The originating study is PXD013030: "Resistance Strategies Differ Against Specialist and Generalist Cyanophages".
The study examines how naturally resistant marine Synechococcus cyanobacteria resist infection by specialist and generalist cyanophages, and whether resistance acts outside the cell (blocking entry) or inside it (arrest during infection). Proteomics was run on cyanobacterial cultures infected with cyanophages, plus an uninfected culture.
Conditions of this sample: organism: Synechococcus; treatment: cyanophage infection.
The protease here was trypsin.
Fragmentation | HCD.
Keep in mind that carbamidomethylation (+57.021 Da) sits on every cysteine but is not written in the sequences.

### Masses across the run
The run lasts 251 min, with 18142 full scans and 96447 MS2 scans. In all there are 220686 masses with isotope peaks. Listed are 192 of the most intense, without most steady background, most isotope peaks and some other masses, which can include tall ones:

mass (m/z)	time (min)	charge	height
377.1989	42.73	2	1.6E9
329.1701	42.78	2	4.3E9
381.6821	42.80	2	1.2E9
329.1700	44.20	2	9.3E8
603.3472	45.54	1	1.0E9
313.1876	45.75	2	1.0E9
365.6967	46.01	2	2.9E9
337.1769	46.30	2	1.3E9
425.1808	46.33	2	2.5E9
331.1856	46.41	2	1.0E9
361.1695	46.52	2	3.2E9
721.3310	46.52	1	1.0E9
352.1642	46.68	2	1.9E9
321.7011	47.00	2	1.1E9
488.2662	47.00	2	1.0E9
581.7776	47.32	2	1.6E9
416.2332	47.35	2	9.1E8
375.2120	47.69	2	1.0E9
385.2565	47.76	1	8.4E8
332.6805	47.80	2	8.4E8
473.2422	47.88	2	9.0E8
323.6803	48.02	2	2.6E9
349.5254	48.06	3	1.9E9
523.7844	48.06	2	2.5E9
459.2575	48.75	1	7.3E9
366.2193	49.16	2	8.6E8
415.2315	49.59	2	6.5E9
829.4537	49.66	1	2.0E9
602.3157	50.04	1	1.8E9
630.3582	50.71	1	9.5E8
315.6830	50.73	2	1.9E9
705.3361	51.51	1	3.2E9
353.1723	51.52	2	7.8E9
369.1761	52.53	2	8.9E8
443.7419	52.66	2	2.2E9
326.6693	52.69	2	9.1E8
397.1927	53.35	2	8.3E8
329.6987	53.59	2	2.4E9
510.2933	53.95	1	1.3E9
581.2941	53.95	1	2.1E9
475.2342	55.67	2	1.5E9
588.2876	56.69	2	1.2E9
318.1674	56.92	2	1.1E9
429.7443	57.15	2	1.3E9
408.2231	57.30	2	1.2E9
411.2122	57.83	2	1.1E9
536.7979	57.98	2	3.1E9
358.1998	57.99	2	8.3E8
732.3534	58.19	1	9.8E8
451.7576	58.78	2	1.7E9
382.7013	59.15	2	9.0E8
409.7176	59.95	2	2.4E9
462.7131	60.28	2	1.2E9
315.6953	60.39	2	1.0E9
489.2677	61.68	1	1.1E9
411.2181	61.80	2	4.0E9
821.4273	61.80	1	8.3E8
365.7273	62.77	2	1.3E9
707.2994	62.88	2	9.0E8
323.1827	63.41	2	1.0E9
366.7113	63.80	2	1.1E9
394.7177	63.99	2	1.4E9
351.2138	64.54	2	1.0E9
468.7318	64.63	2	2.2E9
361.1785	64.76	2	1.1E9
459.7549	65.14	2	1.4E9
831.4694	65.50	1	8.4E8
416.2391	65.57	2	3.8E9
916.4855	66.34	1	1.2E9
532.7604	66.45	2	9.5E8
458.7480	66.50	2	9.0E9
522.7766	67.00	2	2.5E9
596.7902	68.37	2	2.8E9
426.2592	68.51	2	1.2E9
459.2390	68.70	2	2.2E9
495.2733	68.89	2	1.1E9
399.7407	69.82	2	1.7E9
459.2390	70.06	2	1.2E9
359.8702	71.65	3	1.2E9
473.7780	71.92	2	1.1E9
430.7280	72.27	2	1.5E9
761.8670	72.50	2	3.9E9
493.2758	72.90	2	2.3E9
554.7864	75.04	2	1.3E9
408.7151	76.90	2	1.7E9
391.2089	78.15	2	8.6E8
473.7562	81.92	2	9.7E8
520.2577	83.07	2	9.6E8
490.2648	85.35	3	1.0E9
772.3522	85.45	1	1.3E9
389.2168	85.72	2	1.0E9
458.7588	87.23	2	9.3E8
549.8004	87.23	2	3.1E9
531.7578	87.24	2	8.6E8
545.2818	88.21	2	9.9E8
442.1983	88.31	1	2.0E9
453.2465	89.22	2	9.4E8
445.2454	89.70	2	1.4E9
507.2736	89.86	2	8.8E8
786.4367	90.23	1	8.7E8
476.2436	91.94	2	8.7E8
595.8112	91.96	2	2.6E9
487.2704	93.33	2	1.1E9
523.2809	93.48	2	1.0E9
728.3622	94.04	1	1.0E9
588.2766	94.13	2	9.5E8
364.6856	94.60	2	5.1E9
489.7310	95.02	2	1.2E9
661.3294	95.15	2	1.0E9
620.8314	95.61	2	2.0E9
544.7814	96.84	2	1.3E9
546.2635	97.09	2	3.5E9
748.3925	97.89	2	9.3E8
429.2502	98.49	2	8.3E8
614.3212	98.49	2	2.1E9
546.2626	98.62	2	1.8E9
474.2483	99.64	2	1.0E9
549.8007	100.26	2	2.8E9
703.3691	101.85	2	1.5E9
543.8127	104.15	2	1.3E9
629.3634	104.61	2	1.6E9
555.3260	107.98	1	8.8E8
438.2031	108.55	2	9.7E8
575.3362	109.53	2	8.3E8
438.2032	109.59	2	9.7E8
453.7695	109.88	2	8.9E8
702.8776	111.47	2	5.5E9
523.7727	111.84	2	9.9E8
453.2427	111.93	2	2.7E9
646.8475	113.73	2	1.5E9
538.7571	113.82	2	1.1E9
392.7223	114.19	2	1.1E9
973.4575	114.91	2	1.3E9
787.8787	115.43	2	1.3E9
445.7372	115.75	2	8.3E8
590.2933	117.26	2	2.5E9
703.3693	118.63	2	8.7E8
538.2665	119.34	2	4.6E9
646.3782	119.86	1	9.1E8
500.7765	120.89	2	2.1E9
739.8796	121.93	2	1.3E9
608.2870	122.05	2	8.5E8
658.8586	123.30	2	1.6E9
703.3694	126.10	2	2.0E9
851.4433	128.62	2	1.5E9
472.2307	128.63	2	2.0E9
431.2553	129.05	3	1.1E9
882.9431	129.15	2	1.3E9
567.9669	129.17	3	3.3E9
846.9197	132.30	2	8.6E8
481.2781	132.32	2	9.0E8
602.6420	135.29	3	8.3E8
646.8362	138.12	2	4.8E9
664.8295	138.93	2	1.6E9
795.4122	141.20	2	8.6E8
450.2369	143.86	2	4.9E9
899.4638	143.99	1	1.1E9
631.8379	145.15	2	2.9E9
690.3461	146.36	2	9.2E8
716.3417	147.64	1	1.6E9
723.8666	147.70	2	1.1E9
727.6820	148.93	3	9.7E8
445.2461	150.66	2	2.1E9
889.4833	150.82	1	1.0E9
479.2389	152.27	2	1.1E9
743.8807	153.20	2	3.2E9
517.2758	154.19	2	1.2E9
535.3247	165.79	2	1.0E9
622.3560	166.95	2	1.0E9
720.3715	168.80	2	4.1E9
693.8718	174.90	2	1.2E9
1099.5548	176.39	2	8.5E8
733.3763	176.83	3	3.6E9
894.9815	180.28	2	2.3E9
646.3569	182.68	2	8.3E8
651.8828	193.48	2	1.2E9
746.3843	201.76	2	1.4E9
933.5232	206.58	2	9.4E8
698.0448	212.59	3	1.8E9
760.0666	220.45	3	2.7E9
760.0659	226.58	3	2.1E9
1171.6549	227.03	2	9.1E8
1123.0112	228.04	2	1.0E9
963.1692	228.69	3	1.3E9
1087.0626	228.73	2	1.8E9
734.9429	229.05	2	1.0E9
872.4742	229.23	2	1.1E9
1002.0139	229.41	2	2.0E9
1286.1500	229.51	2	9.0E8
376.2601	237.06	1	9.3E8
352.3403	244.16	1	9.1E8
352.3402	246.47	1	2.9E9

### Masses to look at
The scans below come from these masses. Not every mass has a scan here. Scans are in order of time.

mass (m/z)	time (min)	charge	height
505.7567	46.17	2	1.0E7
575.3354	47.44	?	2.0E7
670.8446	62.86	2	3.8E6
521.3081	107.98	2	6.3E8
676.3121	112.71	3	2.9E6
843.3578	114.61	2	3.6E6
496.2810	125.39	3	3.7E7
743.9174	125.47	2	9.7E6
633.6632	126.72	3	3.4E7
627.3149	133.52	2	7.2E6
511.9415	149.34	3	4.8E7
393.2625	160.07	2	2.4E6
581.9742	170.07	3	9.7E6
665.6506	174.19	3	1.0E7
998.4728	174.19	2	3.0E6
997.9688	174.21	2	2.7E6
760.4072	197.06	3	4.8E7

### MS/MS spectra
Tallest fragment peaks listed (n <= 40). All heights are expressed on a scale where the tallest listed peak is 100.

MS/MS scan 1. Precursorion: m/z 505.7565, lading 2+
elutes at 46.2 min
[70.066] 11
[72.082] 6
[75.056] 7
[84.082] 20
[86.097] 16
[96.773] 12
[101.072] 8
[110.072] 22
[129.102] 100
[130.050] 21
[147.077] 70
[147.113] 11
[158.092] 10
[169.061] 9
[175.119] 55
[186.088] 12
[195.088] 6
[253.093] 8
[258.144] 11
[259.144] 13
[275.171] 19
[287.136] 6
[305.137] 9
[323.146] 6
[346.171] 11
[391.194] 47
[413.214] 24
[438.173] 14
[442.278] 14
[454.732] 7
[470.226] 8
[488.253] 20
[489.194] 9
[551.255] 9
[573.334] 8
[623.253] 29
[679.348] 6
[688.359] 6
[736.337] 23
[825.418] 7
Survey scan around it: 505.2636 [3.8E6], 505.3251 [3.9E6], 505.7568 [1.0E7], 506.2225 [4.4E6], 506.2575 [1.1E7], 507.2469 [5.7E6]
Call: none found

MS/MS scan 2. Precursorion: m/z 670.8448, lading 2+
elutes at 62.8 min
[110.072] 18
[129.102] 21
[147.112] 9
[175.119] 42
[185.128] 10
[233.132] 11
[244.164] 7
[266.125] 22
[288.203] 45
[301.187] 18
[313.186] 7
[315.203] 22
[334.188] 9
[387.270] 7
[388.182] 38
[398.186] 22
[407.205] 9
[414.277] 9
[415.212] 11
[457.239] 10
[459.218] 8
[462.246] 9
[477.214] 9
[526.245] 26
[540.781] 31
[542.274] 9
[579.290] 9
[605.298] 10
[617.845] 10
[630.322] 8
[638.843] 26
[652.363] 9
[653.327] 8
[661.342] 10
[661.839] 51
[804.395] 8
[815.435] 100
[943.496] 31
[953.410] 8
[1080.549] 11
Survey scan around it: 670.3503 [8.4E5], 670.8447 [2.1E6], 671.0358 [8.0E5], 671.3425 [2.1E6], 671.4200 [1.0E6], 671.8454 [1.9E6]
Call: none found

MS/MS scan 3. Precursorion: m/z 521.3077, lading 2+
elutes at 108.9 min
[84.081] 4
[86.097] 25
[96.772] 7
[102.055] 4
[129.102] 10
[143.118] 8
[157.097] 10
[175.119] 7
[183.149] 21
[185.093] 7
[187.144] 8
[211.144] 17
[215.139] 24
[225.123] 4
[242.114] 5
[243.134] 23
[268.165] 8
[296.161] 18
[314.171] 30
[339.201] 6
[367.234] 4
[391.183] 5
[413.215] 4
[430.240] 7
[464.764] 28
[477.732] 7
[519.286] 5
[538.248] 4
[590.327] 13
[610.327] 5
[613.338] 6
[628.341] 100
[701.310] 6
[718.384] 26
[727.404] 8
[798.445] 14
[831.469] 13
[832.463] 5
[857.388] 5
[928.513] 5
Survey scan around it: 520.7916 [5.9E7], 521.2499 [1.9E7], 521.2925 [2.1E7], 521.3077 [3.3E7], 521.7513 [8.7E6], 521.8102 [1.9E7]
Call: IPIQASIGSR
Reliability: 0.70
Lower-ranked matches: IPLQASIGSR, 0.30
The I/L forms fit the peaks equally well.
Peak labels for the leading candidate:
[84.081] 4 = n/a
[86.097] 25 = immonium L/I
[96.772] 7 = n/a
[102.055] 4 = n/a
[129.102] 10 = n/a
[143.118] 8 = n/a
[157.097] 10 = n/a
[175.119] 7 = y1
[183.149] 21 = a2
[185.093] 7 = n/a
[187.144] 8 = n/a
[211.144] 17 = b2
[215.139] 24 = n/a
[225.123] 4 = n/a
[242.114] 5 = n/a
[243.134] 23 = n/a
[268.165] 8 = n/a
[296.161] 18 = n/a
[314.171] 30 = n/a
[339.201] 6 = int. PIQ
[367.234] 4 = n/a
[391.183] 5 = n/a
[413.215] 4 = n/a
[430.240] 7 = n/a
[464.764] 28 = y9++
[477.732] 7 = n/a
[519.286] 5 = y5
[538.248] 4 = n/a
[590.327] 13 = y6
[610.327] 5 = n/a
[613.338] 6 = n/a
[628.341] 100 = n/a
[701.310] 6 = n/a
[718.384] 26 = y7
[727.404] 8 = n/a
[798.445] 14 = n/a
[831.469] 13 = y8
[832.463] 5 = n/a
[857.388] 5 = n/a
[928.513] 5 = y9

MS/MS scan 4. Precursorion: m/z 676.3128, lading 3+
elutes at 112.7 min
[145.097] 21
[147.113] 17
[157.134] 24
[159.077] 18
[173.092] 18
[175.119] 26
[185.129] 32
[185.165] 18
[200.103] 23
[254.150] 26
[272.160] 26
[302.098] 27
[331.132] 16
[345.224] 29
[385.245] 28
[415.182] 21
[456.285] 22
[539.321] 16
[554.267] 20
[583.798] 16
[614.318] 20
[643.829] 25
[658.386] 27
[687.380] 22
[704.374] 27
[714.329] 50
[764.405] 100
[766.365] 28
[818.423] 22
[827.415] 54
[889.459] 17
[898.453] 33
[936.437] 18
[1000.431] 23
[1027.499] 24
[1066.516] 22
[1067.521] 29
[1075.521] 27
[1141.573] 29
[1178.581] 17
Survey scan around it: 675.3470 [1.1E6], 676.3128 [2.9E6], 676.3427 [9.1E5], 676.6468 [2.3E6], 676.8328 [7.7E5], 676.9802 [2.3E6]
Call: KPTEEEIAESM(ox)EM(ox)TIEK
Reliability: 0.90
Lower-ranked matches: n/a
Peak labels:
[145.097] 21 = n/a
[147.113] 17 = y1
[157.134] 24 = n/a
[159.077] 18 = n/a
[173.092] 18 = n/a
[175.119] 26 = n/a
[185.129] 32 = n/a
[185.165] 18 = n/a
[200.103] 23 = n/a
[254.150] 26 = n/a
[272.160] 26 = n/a
[302.098] 27 = n/a
[331.132] 16 = n/a
[345.224] 29 = n/a
[385.245] 28 = n/a
[415.182] 21 = n/a
[456.285] 22 = n/a
[539.321] 16 = n/a
[554.267] 20 = n/a
[583.798] 16 = n/a
[614.318] 20 = n/a
[643.829] 25 = n/a
[658.386] 27 = n/a
[687.380] 22 = n/a
[704.374] 27 = n/a
[714.329] 50 = b6
[764.405] 100 = n/a
[766.365] 28 = y6
[818.423] 22 = n/a
[827.415] 54 = b7
[889.459] 17 = n/a
[898.453] 33 = b8
[936.437] 18 = y8-CH4SO
[1000.431] 23 = y8
[1027.499] 24 = b9
[1066.516] 22 = n/a
[1067.521] 29 = n/a
[1075.521] 27 = n/a
[1141.573] 29 = n/a
[1178.581] 17 = n/a

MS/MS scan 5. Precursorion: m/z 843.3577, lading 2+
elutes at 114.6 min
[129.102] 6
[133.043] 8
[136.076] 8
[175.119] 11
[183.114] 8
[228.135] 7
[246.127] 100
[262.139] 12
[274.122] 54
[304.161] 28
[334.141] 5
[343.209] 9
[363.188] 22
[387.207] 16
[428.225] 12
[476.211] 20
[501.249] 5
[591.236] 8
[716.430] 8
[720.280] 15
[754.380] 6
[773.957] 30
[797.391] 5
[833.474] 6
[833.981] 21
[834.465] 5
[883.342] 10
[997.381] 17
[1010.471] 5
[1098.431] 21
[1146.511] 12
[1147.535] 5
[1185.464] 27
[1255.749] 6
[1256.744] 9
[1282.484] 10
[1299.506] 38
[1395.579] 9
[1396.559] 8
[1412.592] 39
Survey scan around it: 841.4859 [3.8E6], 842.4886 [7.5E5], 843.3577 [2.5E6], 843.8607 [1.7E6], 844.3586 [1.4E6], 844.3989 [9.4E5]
Call: CILNSTNYEDGDER
Reliability: 0.99
Lower-ranked matches: n/a
Peak labels:
[129.102] 6 = n/a
[133.043] 8 = a1
[136.076] 8 = immonium Y
[175.119] 11 = y1
[183.114] 8 = n/a
[228.135] 7 = int. LN
[246.127] 100 = a2
[262.139] 12 = n/a
[274.122] 54 = b2
[304.161] 28 = y2
[334.141] 5 = n/a
[343.209] 9 = n/a
[363.188] 22 = n/a
[387.207] 16 = b3
[428.225] 12 = n/a
[476.211] 20 = y4
[501.249] 5 = b4
[591.236] 8 = y5
[716.430] 8 = n/a
[720.280] 15 = y6
[754.380] 6 = n/a
[773.957] 30 = n/a
[797.391] 5 = n/a
[833.474] 6 = n/a
[833.981] 21 = n/a
[834.465] 5 = n/a
[883.342] 10 = y7
[997.381] 17 = y8
[1010.471] 5 = n/a
[1098.431] 21 = y9
[1146.511] 12 = n/a
[1147.535] 5 = n/a
[1185.464] 27 = y10
[1255.749] 6 = n/a
[1256.744] 9 = n/a
[1282.484] 10 = y11-NH3
[1299.506] 38 = y11
[1395.579] 9 = n/a
[1396.559] 8 = n/a
[1412.592] 39 = y12

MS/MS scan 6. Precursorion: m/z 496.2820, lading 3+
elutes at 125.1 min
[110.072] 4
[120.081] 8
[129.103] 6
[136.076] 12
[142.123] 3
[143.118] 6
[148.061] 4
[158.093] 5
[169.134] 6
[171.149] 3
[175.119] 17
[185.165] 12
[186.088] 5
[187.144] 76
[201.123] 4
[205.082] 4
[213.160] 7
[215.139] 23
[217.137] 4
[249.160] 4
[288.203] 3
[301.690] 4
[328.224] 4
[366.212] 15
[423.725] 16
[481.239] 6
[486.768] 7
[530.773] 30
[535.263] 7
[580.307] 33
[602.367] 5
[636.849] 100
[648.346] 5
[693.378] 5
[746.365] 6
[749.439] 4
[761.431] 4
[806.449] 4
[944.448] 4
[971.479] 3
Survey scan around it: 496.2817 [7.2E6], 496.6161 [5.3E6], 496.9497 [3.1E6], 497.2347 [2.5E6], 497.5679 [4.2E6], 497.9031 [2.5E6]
Call: TILVVDDEASIRR
Reliability: 0.99
Lower-ranked matches: n/a
Peak labels:
[110.072] 4 = n/a
[120.081] 8 = n/a
[129.103] 6 = n/a
[136.076] 12 = n/a
[142.123] 3 = n/a
[143.118] 6 = n/a
[148.061] 4 = n/a
[158.093] 5 = y1-NH3
[169.134] 6 = n/a
[171.149] 3 = n/a
[175.119] 17 = y1
[185.165] 12 = int. LV-CO
[186.088] 5 = n/a
[187.144] 76 = a2
[201.123] 4 = int. SI
[205.082] 4 = n/a
[213.160] 7 = int. LV
[215.139] 23 = b2
[217.137] 4 = n/a
[249.160] 4 = n/a
[288.203] 3 = n/a
[301.690] 4 = y5++
[328.224] 4 = b3
[366.212] 15 = y6++
[423.725] 16 = y7++
[481.239] 6 = y8++
[486.768] 7 = n/a
[530.773] 30 = y9++
[535.263] 7 = n/a
[580.307] 33 = y10++
[602.367] 5 = n/a
[636.849] 100 = y11++
[648.346] 5 = b12-NH3++
[693.378] 5 = n/a
[746.365] 6 = n/a
[749.439] 4 = n/a
[761.431] 4 = n/a
[806.449] 4 = n/a
[944.448] 4 = y8-NH3
[971.479] 3 = n/a

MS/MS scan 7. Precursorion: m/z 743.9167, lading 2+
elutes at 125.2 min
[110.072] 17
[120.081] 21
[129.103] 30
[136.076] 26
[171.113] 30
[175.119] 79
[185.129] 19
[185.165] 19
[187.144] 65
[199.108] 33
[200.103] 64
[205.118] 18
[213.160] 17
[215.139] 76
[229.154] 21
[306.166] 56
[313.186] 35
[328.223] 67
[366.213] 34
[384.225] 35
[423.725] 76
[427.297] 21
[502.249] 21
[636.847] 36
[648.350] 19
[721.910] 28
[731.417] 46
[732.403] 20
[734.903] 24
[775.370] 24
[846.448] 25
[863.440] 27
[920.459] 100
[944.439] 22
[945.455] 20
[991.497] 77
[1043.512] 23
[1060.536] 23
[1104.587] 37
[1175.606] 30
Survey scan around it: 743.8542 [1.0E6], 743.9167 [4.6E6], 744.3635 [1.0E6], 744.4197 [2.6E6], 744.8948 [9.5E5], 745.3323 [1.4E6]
The same neutral mass as scan 6, at another charge and at about the same time. Recurring here: that scan's b2, b3, y1, y6++, y7++ and y11++.
Call: TILVVDDEASIRR
Reliability: 0.99
Lower-ranked matches: n/a
Peak labels:
[110.072] 17 = n/a
[120.081] 21 = n/a
[129.103] 30 = n/a
[136.076] 26 = n/a
[171.113] 30 = n/a
[175.119] 79 = y1
[185.129] 19 = n/a
[185.165] 19 = int. LV-CO
[187.144] 65 = a2
[199.108] 33 = n/a
[200.103] 64 = n/a
[205.118] 18 = n/a
[213.160] 17 = int. LV
[215.139] 76 = b2
[229.154] 21 = n/a
[306.166] 56 = n/a
[313.186] 35 = n/a
[328.223] 67 = b3
[366.213] 34 = y6++
[384.225] 35 = n/a
[423.725] 76 = y7++
[427.297] 21 = b4
[502.249] 21 = n/a
[636.847] 36 = y11++
[648.350] 19 = b12-NH3++
[721.910] 28 = n/a
[731.417] 46 = y6
[732.403] 20 = n/a
[734.903] 24 = p-H2O++
[775.370] 24 = n/a
[846.448] 25 = y7
[863.440] 27 = n/a
[920.459] 100 = n/a
[944.439] 22 = y8-NH3
[945.455] 20 = n/a
[991.497] 77 = n/a
[1043.512] 23 = n/a
[1060.536] 23 = y9
[1104.587] 37 = n/a
[1175.606] 30 = n/a

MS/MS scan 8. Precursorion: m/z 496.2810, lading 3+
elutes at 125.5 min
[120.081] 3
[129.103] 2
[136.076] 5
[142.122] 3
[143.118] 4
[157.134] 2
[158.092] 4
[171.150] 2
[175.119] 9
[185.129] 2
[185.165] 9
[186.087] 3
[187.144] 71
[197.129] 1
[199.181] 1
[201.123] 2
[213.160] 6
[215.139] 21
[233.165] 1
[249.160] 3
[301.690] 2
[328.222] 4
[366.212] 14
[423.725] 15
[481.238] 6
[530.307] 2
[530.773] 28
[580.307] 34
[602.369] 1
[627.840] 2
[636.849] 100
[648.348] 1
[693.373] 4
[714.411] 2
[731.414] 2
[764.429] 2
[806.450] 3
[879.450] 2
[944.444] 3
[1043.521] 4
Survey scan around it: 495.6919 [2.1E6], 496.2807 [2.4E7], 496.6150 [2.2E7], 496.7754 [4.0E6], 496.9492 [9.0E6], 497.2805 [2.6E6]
The same neutral mass as scan 7, in a different charge state and at about the same time. The peaks in common include that scan's b2, b3, y1, y6, y6++, y7++ and y11++.
Call: TILVVDDEASIRR
Reliability: 0.99
Lower-ranked matches: n/a
Peak labels:
[120.081] 3 = n/a
[129.103] 2 = n/a
[136.076] 5 = n/a
[142.122] 3 = n/a
[143.118] 4 = n/a
[157.134] 2 = n/a
[158.092] 4 = y1-NH3
[171.150] 2 = n/a
[175.119] 9 = y1
[185.129] 2 = n/a
[185.165] 9 = int. LV-CO
[186.087] 3 = n/a
[187.144] 71 = a2
[197.129] 1 = b2-H2O
[199.181] 1 = n/a
[201.123] 2 = int. SI
[213.160] 6 = int. LV
[215.139] 21 = b2
[233.165] 1 = n/a
[249.160] 3 = n/a
[301.690] 2 = y5++
[328.222] 4 = b3
[366.212] 14 = y6++
[423.725] 15 = y7++
[481.238] 6 = y8++
[530.307] 2 = n/a
[530.773] 28 = y9++
[580.307] 34 = y10++
[602.369] 1 = y5
[627.840] 2 = y11-H2O++
[636.849] 100 = y11++
[648.348] 1 = b12-NH3++
[693.373] 4 = n/a
[714.411] 2 = n/a
[731.414] 2 = y6
[764.429] 2 = n/a
[806.450] 3 = n/a
[879.450] 2 = n/a
[944.444] 3 = y8-NH3
[1043.521] 4 = b10

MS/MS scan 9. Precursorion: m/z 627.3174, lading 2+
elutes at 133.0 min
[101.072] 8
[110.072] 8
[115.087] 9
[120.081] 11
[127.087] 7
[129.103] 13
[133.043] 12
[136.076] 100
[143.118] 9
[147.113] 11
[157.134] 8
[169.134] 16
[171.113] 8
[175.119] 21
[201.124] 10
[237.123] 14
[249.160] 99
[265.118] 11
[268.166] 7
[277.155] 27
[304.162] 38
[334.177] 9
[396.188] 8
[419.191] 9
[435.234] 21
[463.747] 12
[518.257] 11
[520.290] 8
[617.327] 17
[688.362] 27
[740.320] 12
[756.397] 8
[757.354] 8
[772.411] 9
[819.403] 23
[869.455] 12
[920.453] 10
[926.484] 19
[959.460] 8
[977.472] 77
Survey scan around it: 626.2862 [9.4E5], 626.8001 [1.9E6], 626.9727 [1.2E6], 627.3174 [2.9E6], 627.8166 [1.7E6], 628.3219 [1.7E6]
Call: YLGTMAVVDER
Reliability: 0.99
Lower-ranked matches: n/a
Peak labels:
[101.072] 8 = n/a
[110.072] 8 = n/a
[115.087] 9 = n/a
[120.081] 11 = n/a
[127.087] 7 = n/a
[129.103] 13 = n/a
[133.043] 12 = n/a
[136.076] 100 = immonium Y
[143.118] 9 = int. LG-CO
[147.113] 11 = n/a
[157.134] 8 = n/a
[169.134] 16 = n/a
[171.113] 8 = int. LG
[175.119] 21 = y1
[201.124] 10 = n/a
[237.123] 14 = n/a
[249.160] 99 = a2
[265.118] 11 = n/a
[268.166] 7 = n/a
[277.155] 27 = b2
[304.162] 38 = y2
[334.177] 9 = b3
[396.188] 8 = n/a
[419.191] 9 = y3
[435.234] 21 = n/a
[463.747] 12 = n/a
[518.257] 11 = y4
[520.290] 8 = n/a
[617.327] 17 = y5
[688.362] 27 = y6
[740.320] 12 = n/a
[756.397] 8 = n/a
[757.354] 8 = n/a
[772.411] 9 = n/a
[819.403] 23 = y7
[869.455] 12 = n/a
[920.453] 10 = y8
[926.484] 19 = n/a
[959.460] 8 = y9-H2O
[977.472] 77 = y9

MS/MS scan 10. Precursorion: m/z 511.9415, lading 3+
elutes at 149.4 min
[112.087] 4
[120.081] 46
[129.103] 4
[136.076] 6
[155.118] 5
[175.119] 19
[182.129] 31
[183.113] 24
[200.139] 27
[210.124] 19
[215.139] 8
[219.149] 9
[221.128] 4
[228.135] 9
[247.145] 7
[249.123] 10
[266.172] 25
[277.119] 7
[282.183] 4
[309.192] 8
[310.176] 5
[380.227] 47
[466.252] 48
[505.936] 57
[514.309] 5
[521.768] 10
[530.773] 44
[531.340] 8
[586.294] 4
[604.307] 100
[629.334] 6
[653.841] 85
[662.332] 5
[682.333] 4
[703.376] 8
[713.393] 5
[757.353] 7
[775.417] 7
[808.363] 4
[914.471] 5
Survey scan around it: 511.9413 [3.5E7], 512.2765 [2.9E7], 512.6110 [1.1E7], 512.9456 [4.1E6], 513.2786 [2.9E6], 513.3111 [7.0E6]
Call: QVVFEGDLDSLRR
Reliability: 0.99
Lower-ranked matches: n/a
Peak labels:
[112.087] 4 = immonium R-NH3
[120.081] 46 = immonium F
[129.103] 4 = n/a
[136.076] 6 = n/a
[155.118] 5 = n/a
[175.119] 19 = y1
[182.129] 31 = n/a
[183.113] 24 = n/a
[200.139] 27 = a2
[210.124] 19 = b2-H2O
[215.139] 8 = n/a
[219.149] 9 = int. VF-CO
[221.128] 4 = n/a
[228.135] 9 = b2
[247.145] 7 = int. VF
[249.123] 10 = int. FE-CO
[266.172] 25 = y4++
[277.119] 7 = int. FE
[282.183] 4 = n/a
[309.192] 8 = b3-H2O
[310.176] 5 = b3-NH3
[380.227] 47 = y6++
[466.252] 48 = y8++
[505.936] 57 = p-H2O+++
[514.309] 5 = y4-NH3
[521.768] 10 = y9-H2O++
[530.773] 44 = y9++
[531.340] 8 = y4
[586.294] 4 = b5-NH3
[604.307] 100 = y10++
[629.334] 6 = y5-NH3
[653.841] 85 = y11++
[662.332] 5 = n/a
[682.333] 4 = n/a
[703.376] 8 = y12++
[713.393] 5 = n/a
[757.353] 7 = b7-H2O
[775.417] 7 = n/a
[808.363] 4 = n/a
[914.471] 5 = y8-NH3

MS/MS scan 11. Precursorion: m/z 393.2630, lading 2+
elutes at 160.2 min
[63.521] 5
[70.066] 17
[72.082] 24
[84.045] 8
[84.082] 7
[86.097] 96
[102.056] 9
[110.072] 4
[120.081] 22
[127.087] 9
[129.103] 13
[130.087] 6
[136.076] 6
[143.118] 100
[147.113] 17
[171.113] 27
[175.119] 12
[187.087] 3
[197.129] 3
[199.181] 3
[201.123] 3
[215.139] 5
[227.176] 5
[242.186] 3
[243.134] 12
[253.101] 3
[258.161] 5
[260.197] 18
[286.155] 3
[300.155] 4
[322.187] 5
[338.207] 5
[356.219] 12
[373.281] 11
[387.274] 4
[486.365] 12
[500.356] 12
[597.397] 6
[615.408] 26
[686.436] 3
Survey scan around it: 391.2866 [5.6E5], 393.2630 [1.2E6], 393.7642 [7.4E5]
Call: GLELLIK
Reliability: 0.90
Lower-ranked matches: n/a
Peak labels:
[63.521] 5 = n/a
[70.066] 17 = n/a
[72.082] 24 = n/a
[84.045] 8 = immonium E-H2O
[84.082] 7 = immonium K-NH3
[86.097] 96 = immonium L/I
[102.056] 9 = immonium E
[110.072] 4 = n/a
[120.081] 22 = n/a
[127.087] 9 = n/a
[129.103] 13 = y1-H2O
[130.087] 6 = y1-NH3
[136.076] 6 = n/a
[143.118] 100 = a2
[147.113] 17 = y1
[171.113] 27 = b2
[175.119] 12 = n/a
[187.087] 3 = n/a
[197.129] 3 = n/a
[199.181] 3 = int. LL-CO
[201.123] 3 = n/a
[215.139] 5 = int. LE-CO
[227.176] 5 = int. LL
[242.186] 3 = y2-H2O
[243.134] 12 = int. LE
[253.101] 3 = n/a
[258.161] 5 = n/a
[260.197] 18 = y2
[286.155] 3 = n/a
[300.155] 4 = b3
[322.187] 5 = n/a
[338.207] 5 = int. LEL-H2O
[356.219] 12 = int. LEL
[373.281] 11 = y3
[387.274] 4 = n/a
[486.365] 12 = y4
[500.356] 12 = n/a
[597.397] 6 = y5-H2O
[615.408] 26 = y5
[686.436] 3 = n/a

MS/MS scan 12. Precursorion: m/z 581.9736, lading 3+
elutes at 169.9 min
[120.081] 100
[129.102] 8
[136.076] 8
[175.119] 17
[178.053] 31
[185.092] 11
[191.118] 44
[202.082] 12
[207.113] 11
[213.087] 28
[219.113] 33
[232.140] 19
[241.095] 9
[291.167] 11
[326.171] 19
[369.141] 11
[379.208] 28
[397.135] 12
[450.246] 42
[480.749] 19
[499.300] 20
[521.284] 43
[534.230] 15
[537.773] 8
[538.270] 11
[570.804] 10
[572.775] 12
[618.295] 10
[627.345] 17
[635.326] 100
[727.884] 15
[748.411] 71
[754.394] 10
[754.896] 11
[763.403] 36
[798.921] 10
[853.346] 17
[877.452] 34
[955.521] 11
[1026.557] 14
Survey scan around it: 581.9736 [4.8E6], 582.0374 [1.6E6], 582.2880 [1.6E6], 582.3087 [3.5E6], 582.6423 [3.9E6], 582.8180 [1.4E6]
Call: no reliable match

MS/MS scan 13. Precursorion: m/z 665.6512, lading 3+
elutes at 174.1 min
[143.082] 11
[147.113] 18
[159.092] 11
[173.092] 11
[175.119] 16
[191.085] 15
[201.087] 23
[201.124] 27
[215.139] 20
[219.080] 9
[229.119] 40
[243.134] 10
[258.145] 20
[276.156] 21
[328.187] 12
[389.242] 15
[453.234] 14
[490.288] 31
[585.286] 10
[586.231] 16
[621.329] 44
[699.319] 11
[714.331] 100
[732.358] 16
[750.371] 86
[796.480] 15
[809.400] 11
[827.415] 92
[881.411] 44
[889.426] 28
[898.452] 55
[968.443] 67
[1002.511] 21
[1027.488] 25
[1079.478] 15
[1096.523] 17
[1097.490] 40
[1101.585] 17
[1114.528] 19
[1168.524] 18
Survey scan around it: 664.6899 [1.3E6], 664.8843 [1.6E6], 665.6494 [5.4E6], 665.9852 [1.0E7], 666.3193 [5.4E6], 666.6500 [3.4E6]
Compared with scan 4, this peptide measures about 31.98 Da lighter. Shared peaks include that scan's b6, b7, b8, b9 and y1. Shifted by that mass: that scan's y8 to 968.443.
Call: KPTEEEIAESMEMTIEK
Reliability: 0.99
Lower-ranked matches: n/a
Peak labels:
[143.082] 11 = n/a
[147.113] 18 = y1
[159.092] 11 = n/a
[173.092] 11 = int. AE-CO
[175.119] 16 = n/a
[191.085] 15 = int. SM-CO
[201.087] 23 = int. AE
[201.124] 27 = n/a
[215.139] 20 = int. TI
[219.080] 9 = int. SM
[229.119] 40 = n/a
[243.134] 10 = int. EI
[258.145] 20 = y2-H2O
[276.156] 21 = y2
[328.187] 12 = n/a
[389.242] 15 = y3
[453.234] 14 = n/a
[490.288] 31 = y4
[585.286] 10 = b5
[586.231] 16 = n/a
[621.329] 44 = y5
[699.319] 11 = int. PTEEEI
[714.331] 100 = b6
[732.358] 16 = y6-H2O
[750.371] 86 = y6
[796.480] 15 = n/a
[809.400] 11 = b7-H2O
[827.415] 92 = b7
[881.411] 44 = y7
[889.426] 28 = n/a
[898.452] 55 = b8
[968.443] 67 = y8
[1002.511] 21 = n/a
[1027.488] 25 = b9
[1079.478] 15 = y9-H2O
[1096.523] 17 = b10-H2O
[1097.490] 40 = y9
[1101.585] 17 = n/a
[1114.528] 19 = b10
[1168.524] 18 = y10

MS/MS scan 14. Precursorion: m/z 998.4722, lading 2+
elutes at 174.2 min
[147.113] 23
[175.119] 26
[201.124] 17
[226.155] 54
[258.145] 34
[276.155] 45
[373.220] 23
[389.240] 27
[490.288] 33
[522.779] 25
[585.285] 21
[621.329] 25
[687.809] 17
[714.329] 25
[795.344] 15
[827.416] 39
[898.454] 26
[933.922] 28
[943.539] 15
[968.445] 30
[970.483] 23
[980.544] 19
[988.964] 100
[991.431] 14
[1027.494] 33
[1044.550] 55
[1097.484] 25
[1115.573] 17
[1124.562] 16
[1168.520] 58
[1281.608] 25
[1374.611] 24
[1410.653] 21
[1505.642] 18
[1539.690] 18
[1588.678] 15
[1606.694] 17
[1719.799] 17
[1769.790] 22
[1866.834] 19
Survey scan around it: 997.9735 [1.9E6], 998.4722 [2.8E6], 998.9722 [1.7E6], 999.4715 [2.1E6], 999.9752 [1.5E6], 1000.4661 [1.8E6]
Call: KPTEEEIAESMEMTIEK picked at isotope +1
Reliability: 0.99
Lower-ranked matches: n/a
Peak labels:
[147.113] 23 = y1
[175.119] 26 = n/a
[201.124] 17 = n/a
[226.155] 54 = b2
[258.145] 34 = y2-H2O
[276.155] 45 = y2
[373.220] 23 = n/a
[389.240] 27 = y3
[490.288] 33 = y4
[522.779] 25 = n/a
[585.285] 21 = b5
[621.329] 25 = y5
[687.809] 17 = b12++
[714.329] 25 = b6
[795.344] 15 = b14-NH3++
[827.416] 39 = b7
[898.454] 26 = b8
[933.922] 28 = y16++
[943.539] 15 = n/a
[968.445] 30 = y8
[970.483] 23 = n/a
[980.544] 19 = n/a
[988.964] 100 = p-H2O++
[991.431] 14 = n/a
[1027.494] 33 = b9
[1044.550] 55 = n/a
[1097.484] 25 = y9
[1115.573] 17 = n/a
[1124.562] 16 = n/a
[1168.520] 58 = y10
[1281.608] 25 = y11
[1374.611] 24 = b12
[1410.653] 21 = y12
[1505.642] 18 = b13
[1539.690] 18 = y13
[1588.678] 15 = b14-H2O
[1606.694] 17 = b14
[1719.799] 17 = n/a
[1769.790] 22 = y15
[1866.834] 19 = y16

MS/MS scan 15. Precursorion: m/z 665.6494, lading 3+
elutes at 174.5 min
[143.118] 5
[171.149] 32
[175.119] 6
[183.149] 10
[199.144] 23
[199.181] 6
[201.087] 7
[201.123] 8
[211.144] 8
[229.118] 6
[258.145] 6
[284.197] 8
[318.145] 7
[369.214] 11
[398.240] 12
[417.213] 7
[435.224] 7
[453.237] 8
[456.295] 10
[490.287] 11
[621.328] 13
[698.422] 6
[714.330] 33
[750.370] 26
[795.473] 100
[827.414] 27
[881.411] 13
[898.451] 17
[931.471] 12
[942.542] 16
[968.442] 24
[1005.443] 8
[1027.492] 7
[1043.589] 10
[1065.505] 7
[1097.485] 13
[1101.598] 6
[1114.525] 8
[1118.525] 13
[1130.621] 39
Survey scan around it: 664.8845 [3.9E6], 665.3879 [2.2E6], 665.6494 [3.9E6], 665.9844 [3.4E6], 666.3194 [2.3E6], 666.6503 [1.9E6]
Same precursor as scan 13 and at about the same time. The peaks in common include scan 13's b9, b10, y4, y5, y6, y7, y8 and y9.
Call: KPTEEEIAESMEMTIEK
Reliability: 0.99
Lower-ranked matches: n/a
Peak labels:
[143.118] 5 = n/a
[171.149] 32 = n/a
[175.119] 6 = n/a
[183.149] 10 = n/a
[199.144] 23 = n/a
[199.181] 6 = n/a
[201.087] 7 = n/a
[201.123] 8 = n/a
[211.144] 8 = n/a
[229.118] 6 = n/a
[258.145] 6 = y2-H2O
[284.197] 8 = n/a
[318.145] 7 = n/a
[369.214] 11 = n/a
[398.240] 12 = n/a
[417.213] 7 = n/a
[435.224] 7 = n/a
[453.237] 8 = n/a
[456.295] 10 = n/a
[490.287] 11 = y4
[621.328] 13 = y5
[698.422] 6 = n/a
[714.330] 33 = b6
[750.370] 26 = y6
[795.473] 100 = n/a
[827.414] 27 = b7
[881.411] 13 = y7
[898.451] 17 = b8
[931.471] 12 = n/a
[942.542] 16 = n/a
[968.442] 24 = y8
[1005.443] 8 = n/a
[1027.492] 7 = b9
[1043.589] 10 = n/a
[1065.505] 7 = n/a
[1097.485] 13 = y9
[1101.598] 6 = n/a
[1114.525] 8 = b10
[1118.525] 13 = n/a
[1130.621] 39 = n/a

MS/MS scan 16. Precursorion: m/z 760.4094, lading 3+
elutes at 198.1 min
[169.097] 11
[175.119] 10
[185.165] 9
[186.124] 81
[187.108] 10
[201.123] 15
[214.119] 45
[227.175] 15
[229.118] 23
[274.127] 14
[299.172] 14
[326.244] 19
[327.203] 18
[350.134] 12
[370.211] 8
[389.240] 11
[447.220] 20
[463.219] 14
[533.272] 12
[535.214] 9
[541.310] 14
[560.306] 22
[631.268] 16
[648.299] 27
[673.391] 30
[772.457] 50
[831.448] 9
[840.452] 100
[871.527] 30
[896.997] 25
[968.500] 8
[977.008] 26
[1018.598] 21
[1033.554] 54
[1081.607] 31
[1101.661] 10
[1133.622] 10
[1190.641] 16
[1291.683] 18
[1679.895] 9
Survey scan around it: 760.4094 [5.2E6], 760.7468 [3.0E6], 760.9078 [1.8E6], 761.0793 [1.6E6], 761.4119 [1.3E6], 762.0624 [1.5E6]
Call: NVLCLPGTDHASIAVQTLLEK
Reliability: 0.70
Lower-ranked matches: NVLCLPGTDHASIAVQTILEK, 0.15
The I/L forms fit the peaks equally well.
Peak labels for the leading candidate:
[169.097] 11 = n/a
[175.119] 10 = n/a
[185.165] 9 = n/a
[186.124] 81 = a2
[187.108] 10 = n/a
[201.123] 15 = int. SI
[214.119] 45 = b2
[227.175] 15 = int. LL
[229.118] 23 = n/a
[274.127] 14 = n/a
[299.172] 14 = int. AVQ
[326.244] 19 = n/a
[327.203] 18 = b3
[350.134] 12 = n/a
[370.211] 8 = n/a
[389.240] 11 = y3
[447.220] 20 = n/a
[463.219] 14 = n/a
[533.272] 12 = n/a
[535.214] 9 = n/a
[541.310] 14 = n/a
[560.306] 22 = n/a
[631.268] 16 = n/a
[648.299] 27 = n/a
[673.391] 30 = n/a
[772.457] 50 = n/a
[831.448] 9 = y16-H2O++
[840.452] 100 = y16++
[871.527] 30 = n/a
[896.997] 25 = y17++
[968.500] 8 = y18-NH3++
[977.008] 26 = y18++
[1018.598] 21 = n/a
[1033.554] 54 = y19++
[1081.607] 31 = n/a
[1101.661] 10 = y10
[1133.622] 10 = n/a
[1190.641] 16 = n/a
[1291.683] 18 = n/a
[1679.895] 9 = y16

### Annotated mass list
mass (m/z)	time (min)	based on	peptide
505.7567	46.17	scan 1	not assigned
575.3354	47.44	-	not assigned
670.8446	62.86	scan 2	not assigned
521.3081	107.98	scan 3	IPIQASIGSR (I or L uncertain)
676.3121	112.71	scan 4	KPTEEEIAESM(ox)EM(ox)TIEK
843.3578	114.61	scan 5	CILNSTNYEDGDER
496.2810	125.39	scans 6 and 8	TILVVDDEASIRR
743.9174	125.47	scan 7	TILVVDDEASIRR
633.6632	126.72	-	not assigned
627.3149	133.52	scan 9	YLGTMAVVDER
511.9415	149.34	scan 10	QVVFEGDLDSLRR
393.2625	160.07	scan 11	GLELLIK
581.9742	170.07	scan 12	not assigned
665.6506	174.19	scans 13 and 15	KPTEEEIAESMEMTIEK
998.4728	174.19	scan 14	KPTEEEIAESMEMTIEK picked at isotope +1
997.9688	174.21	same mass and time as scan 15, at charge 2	KPTEEEIAESMEMTIEK
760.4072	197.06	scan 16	NVLCLPGTDHASIAVQTLLEK (I or L uncertain)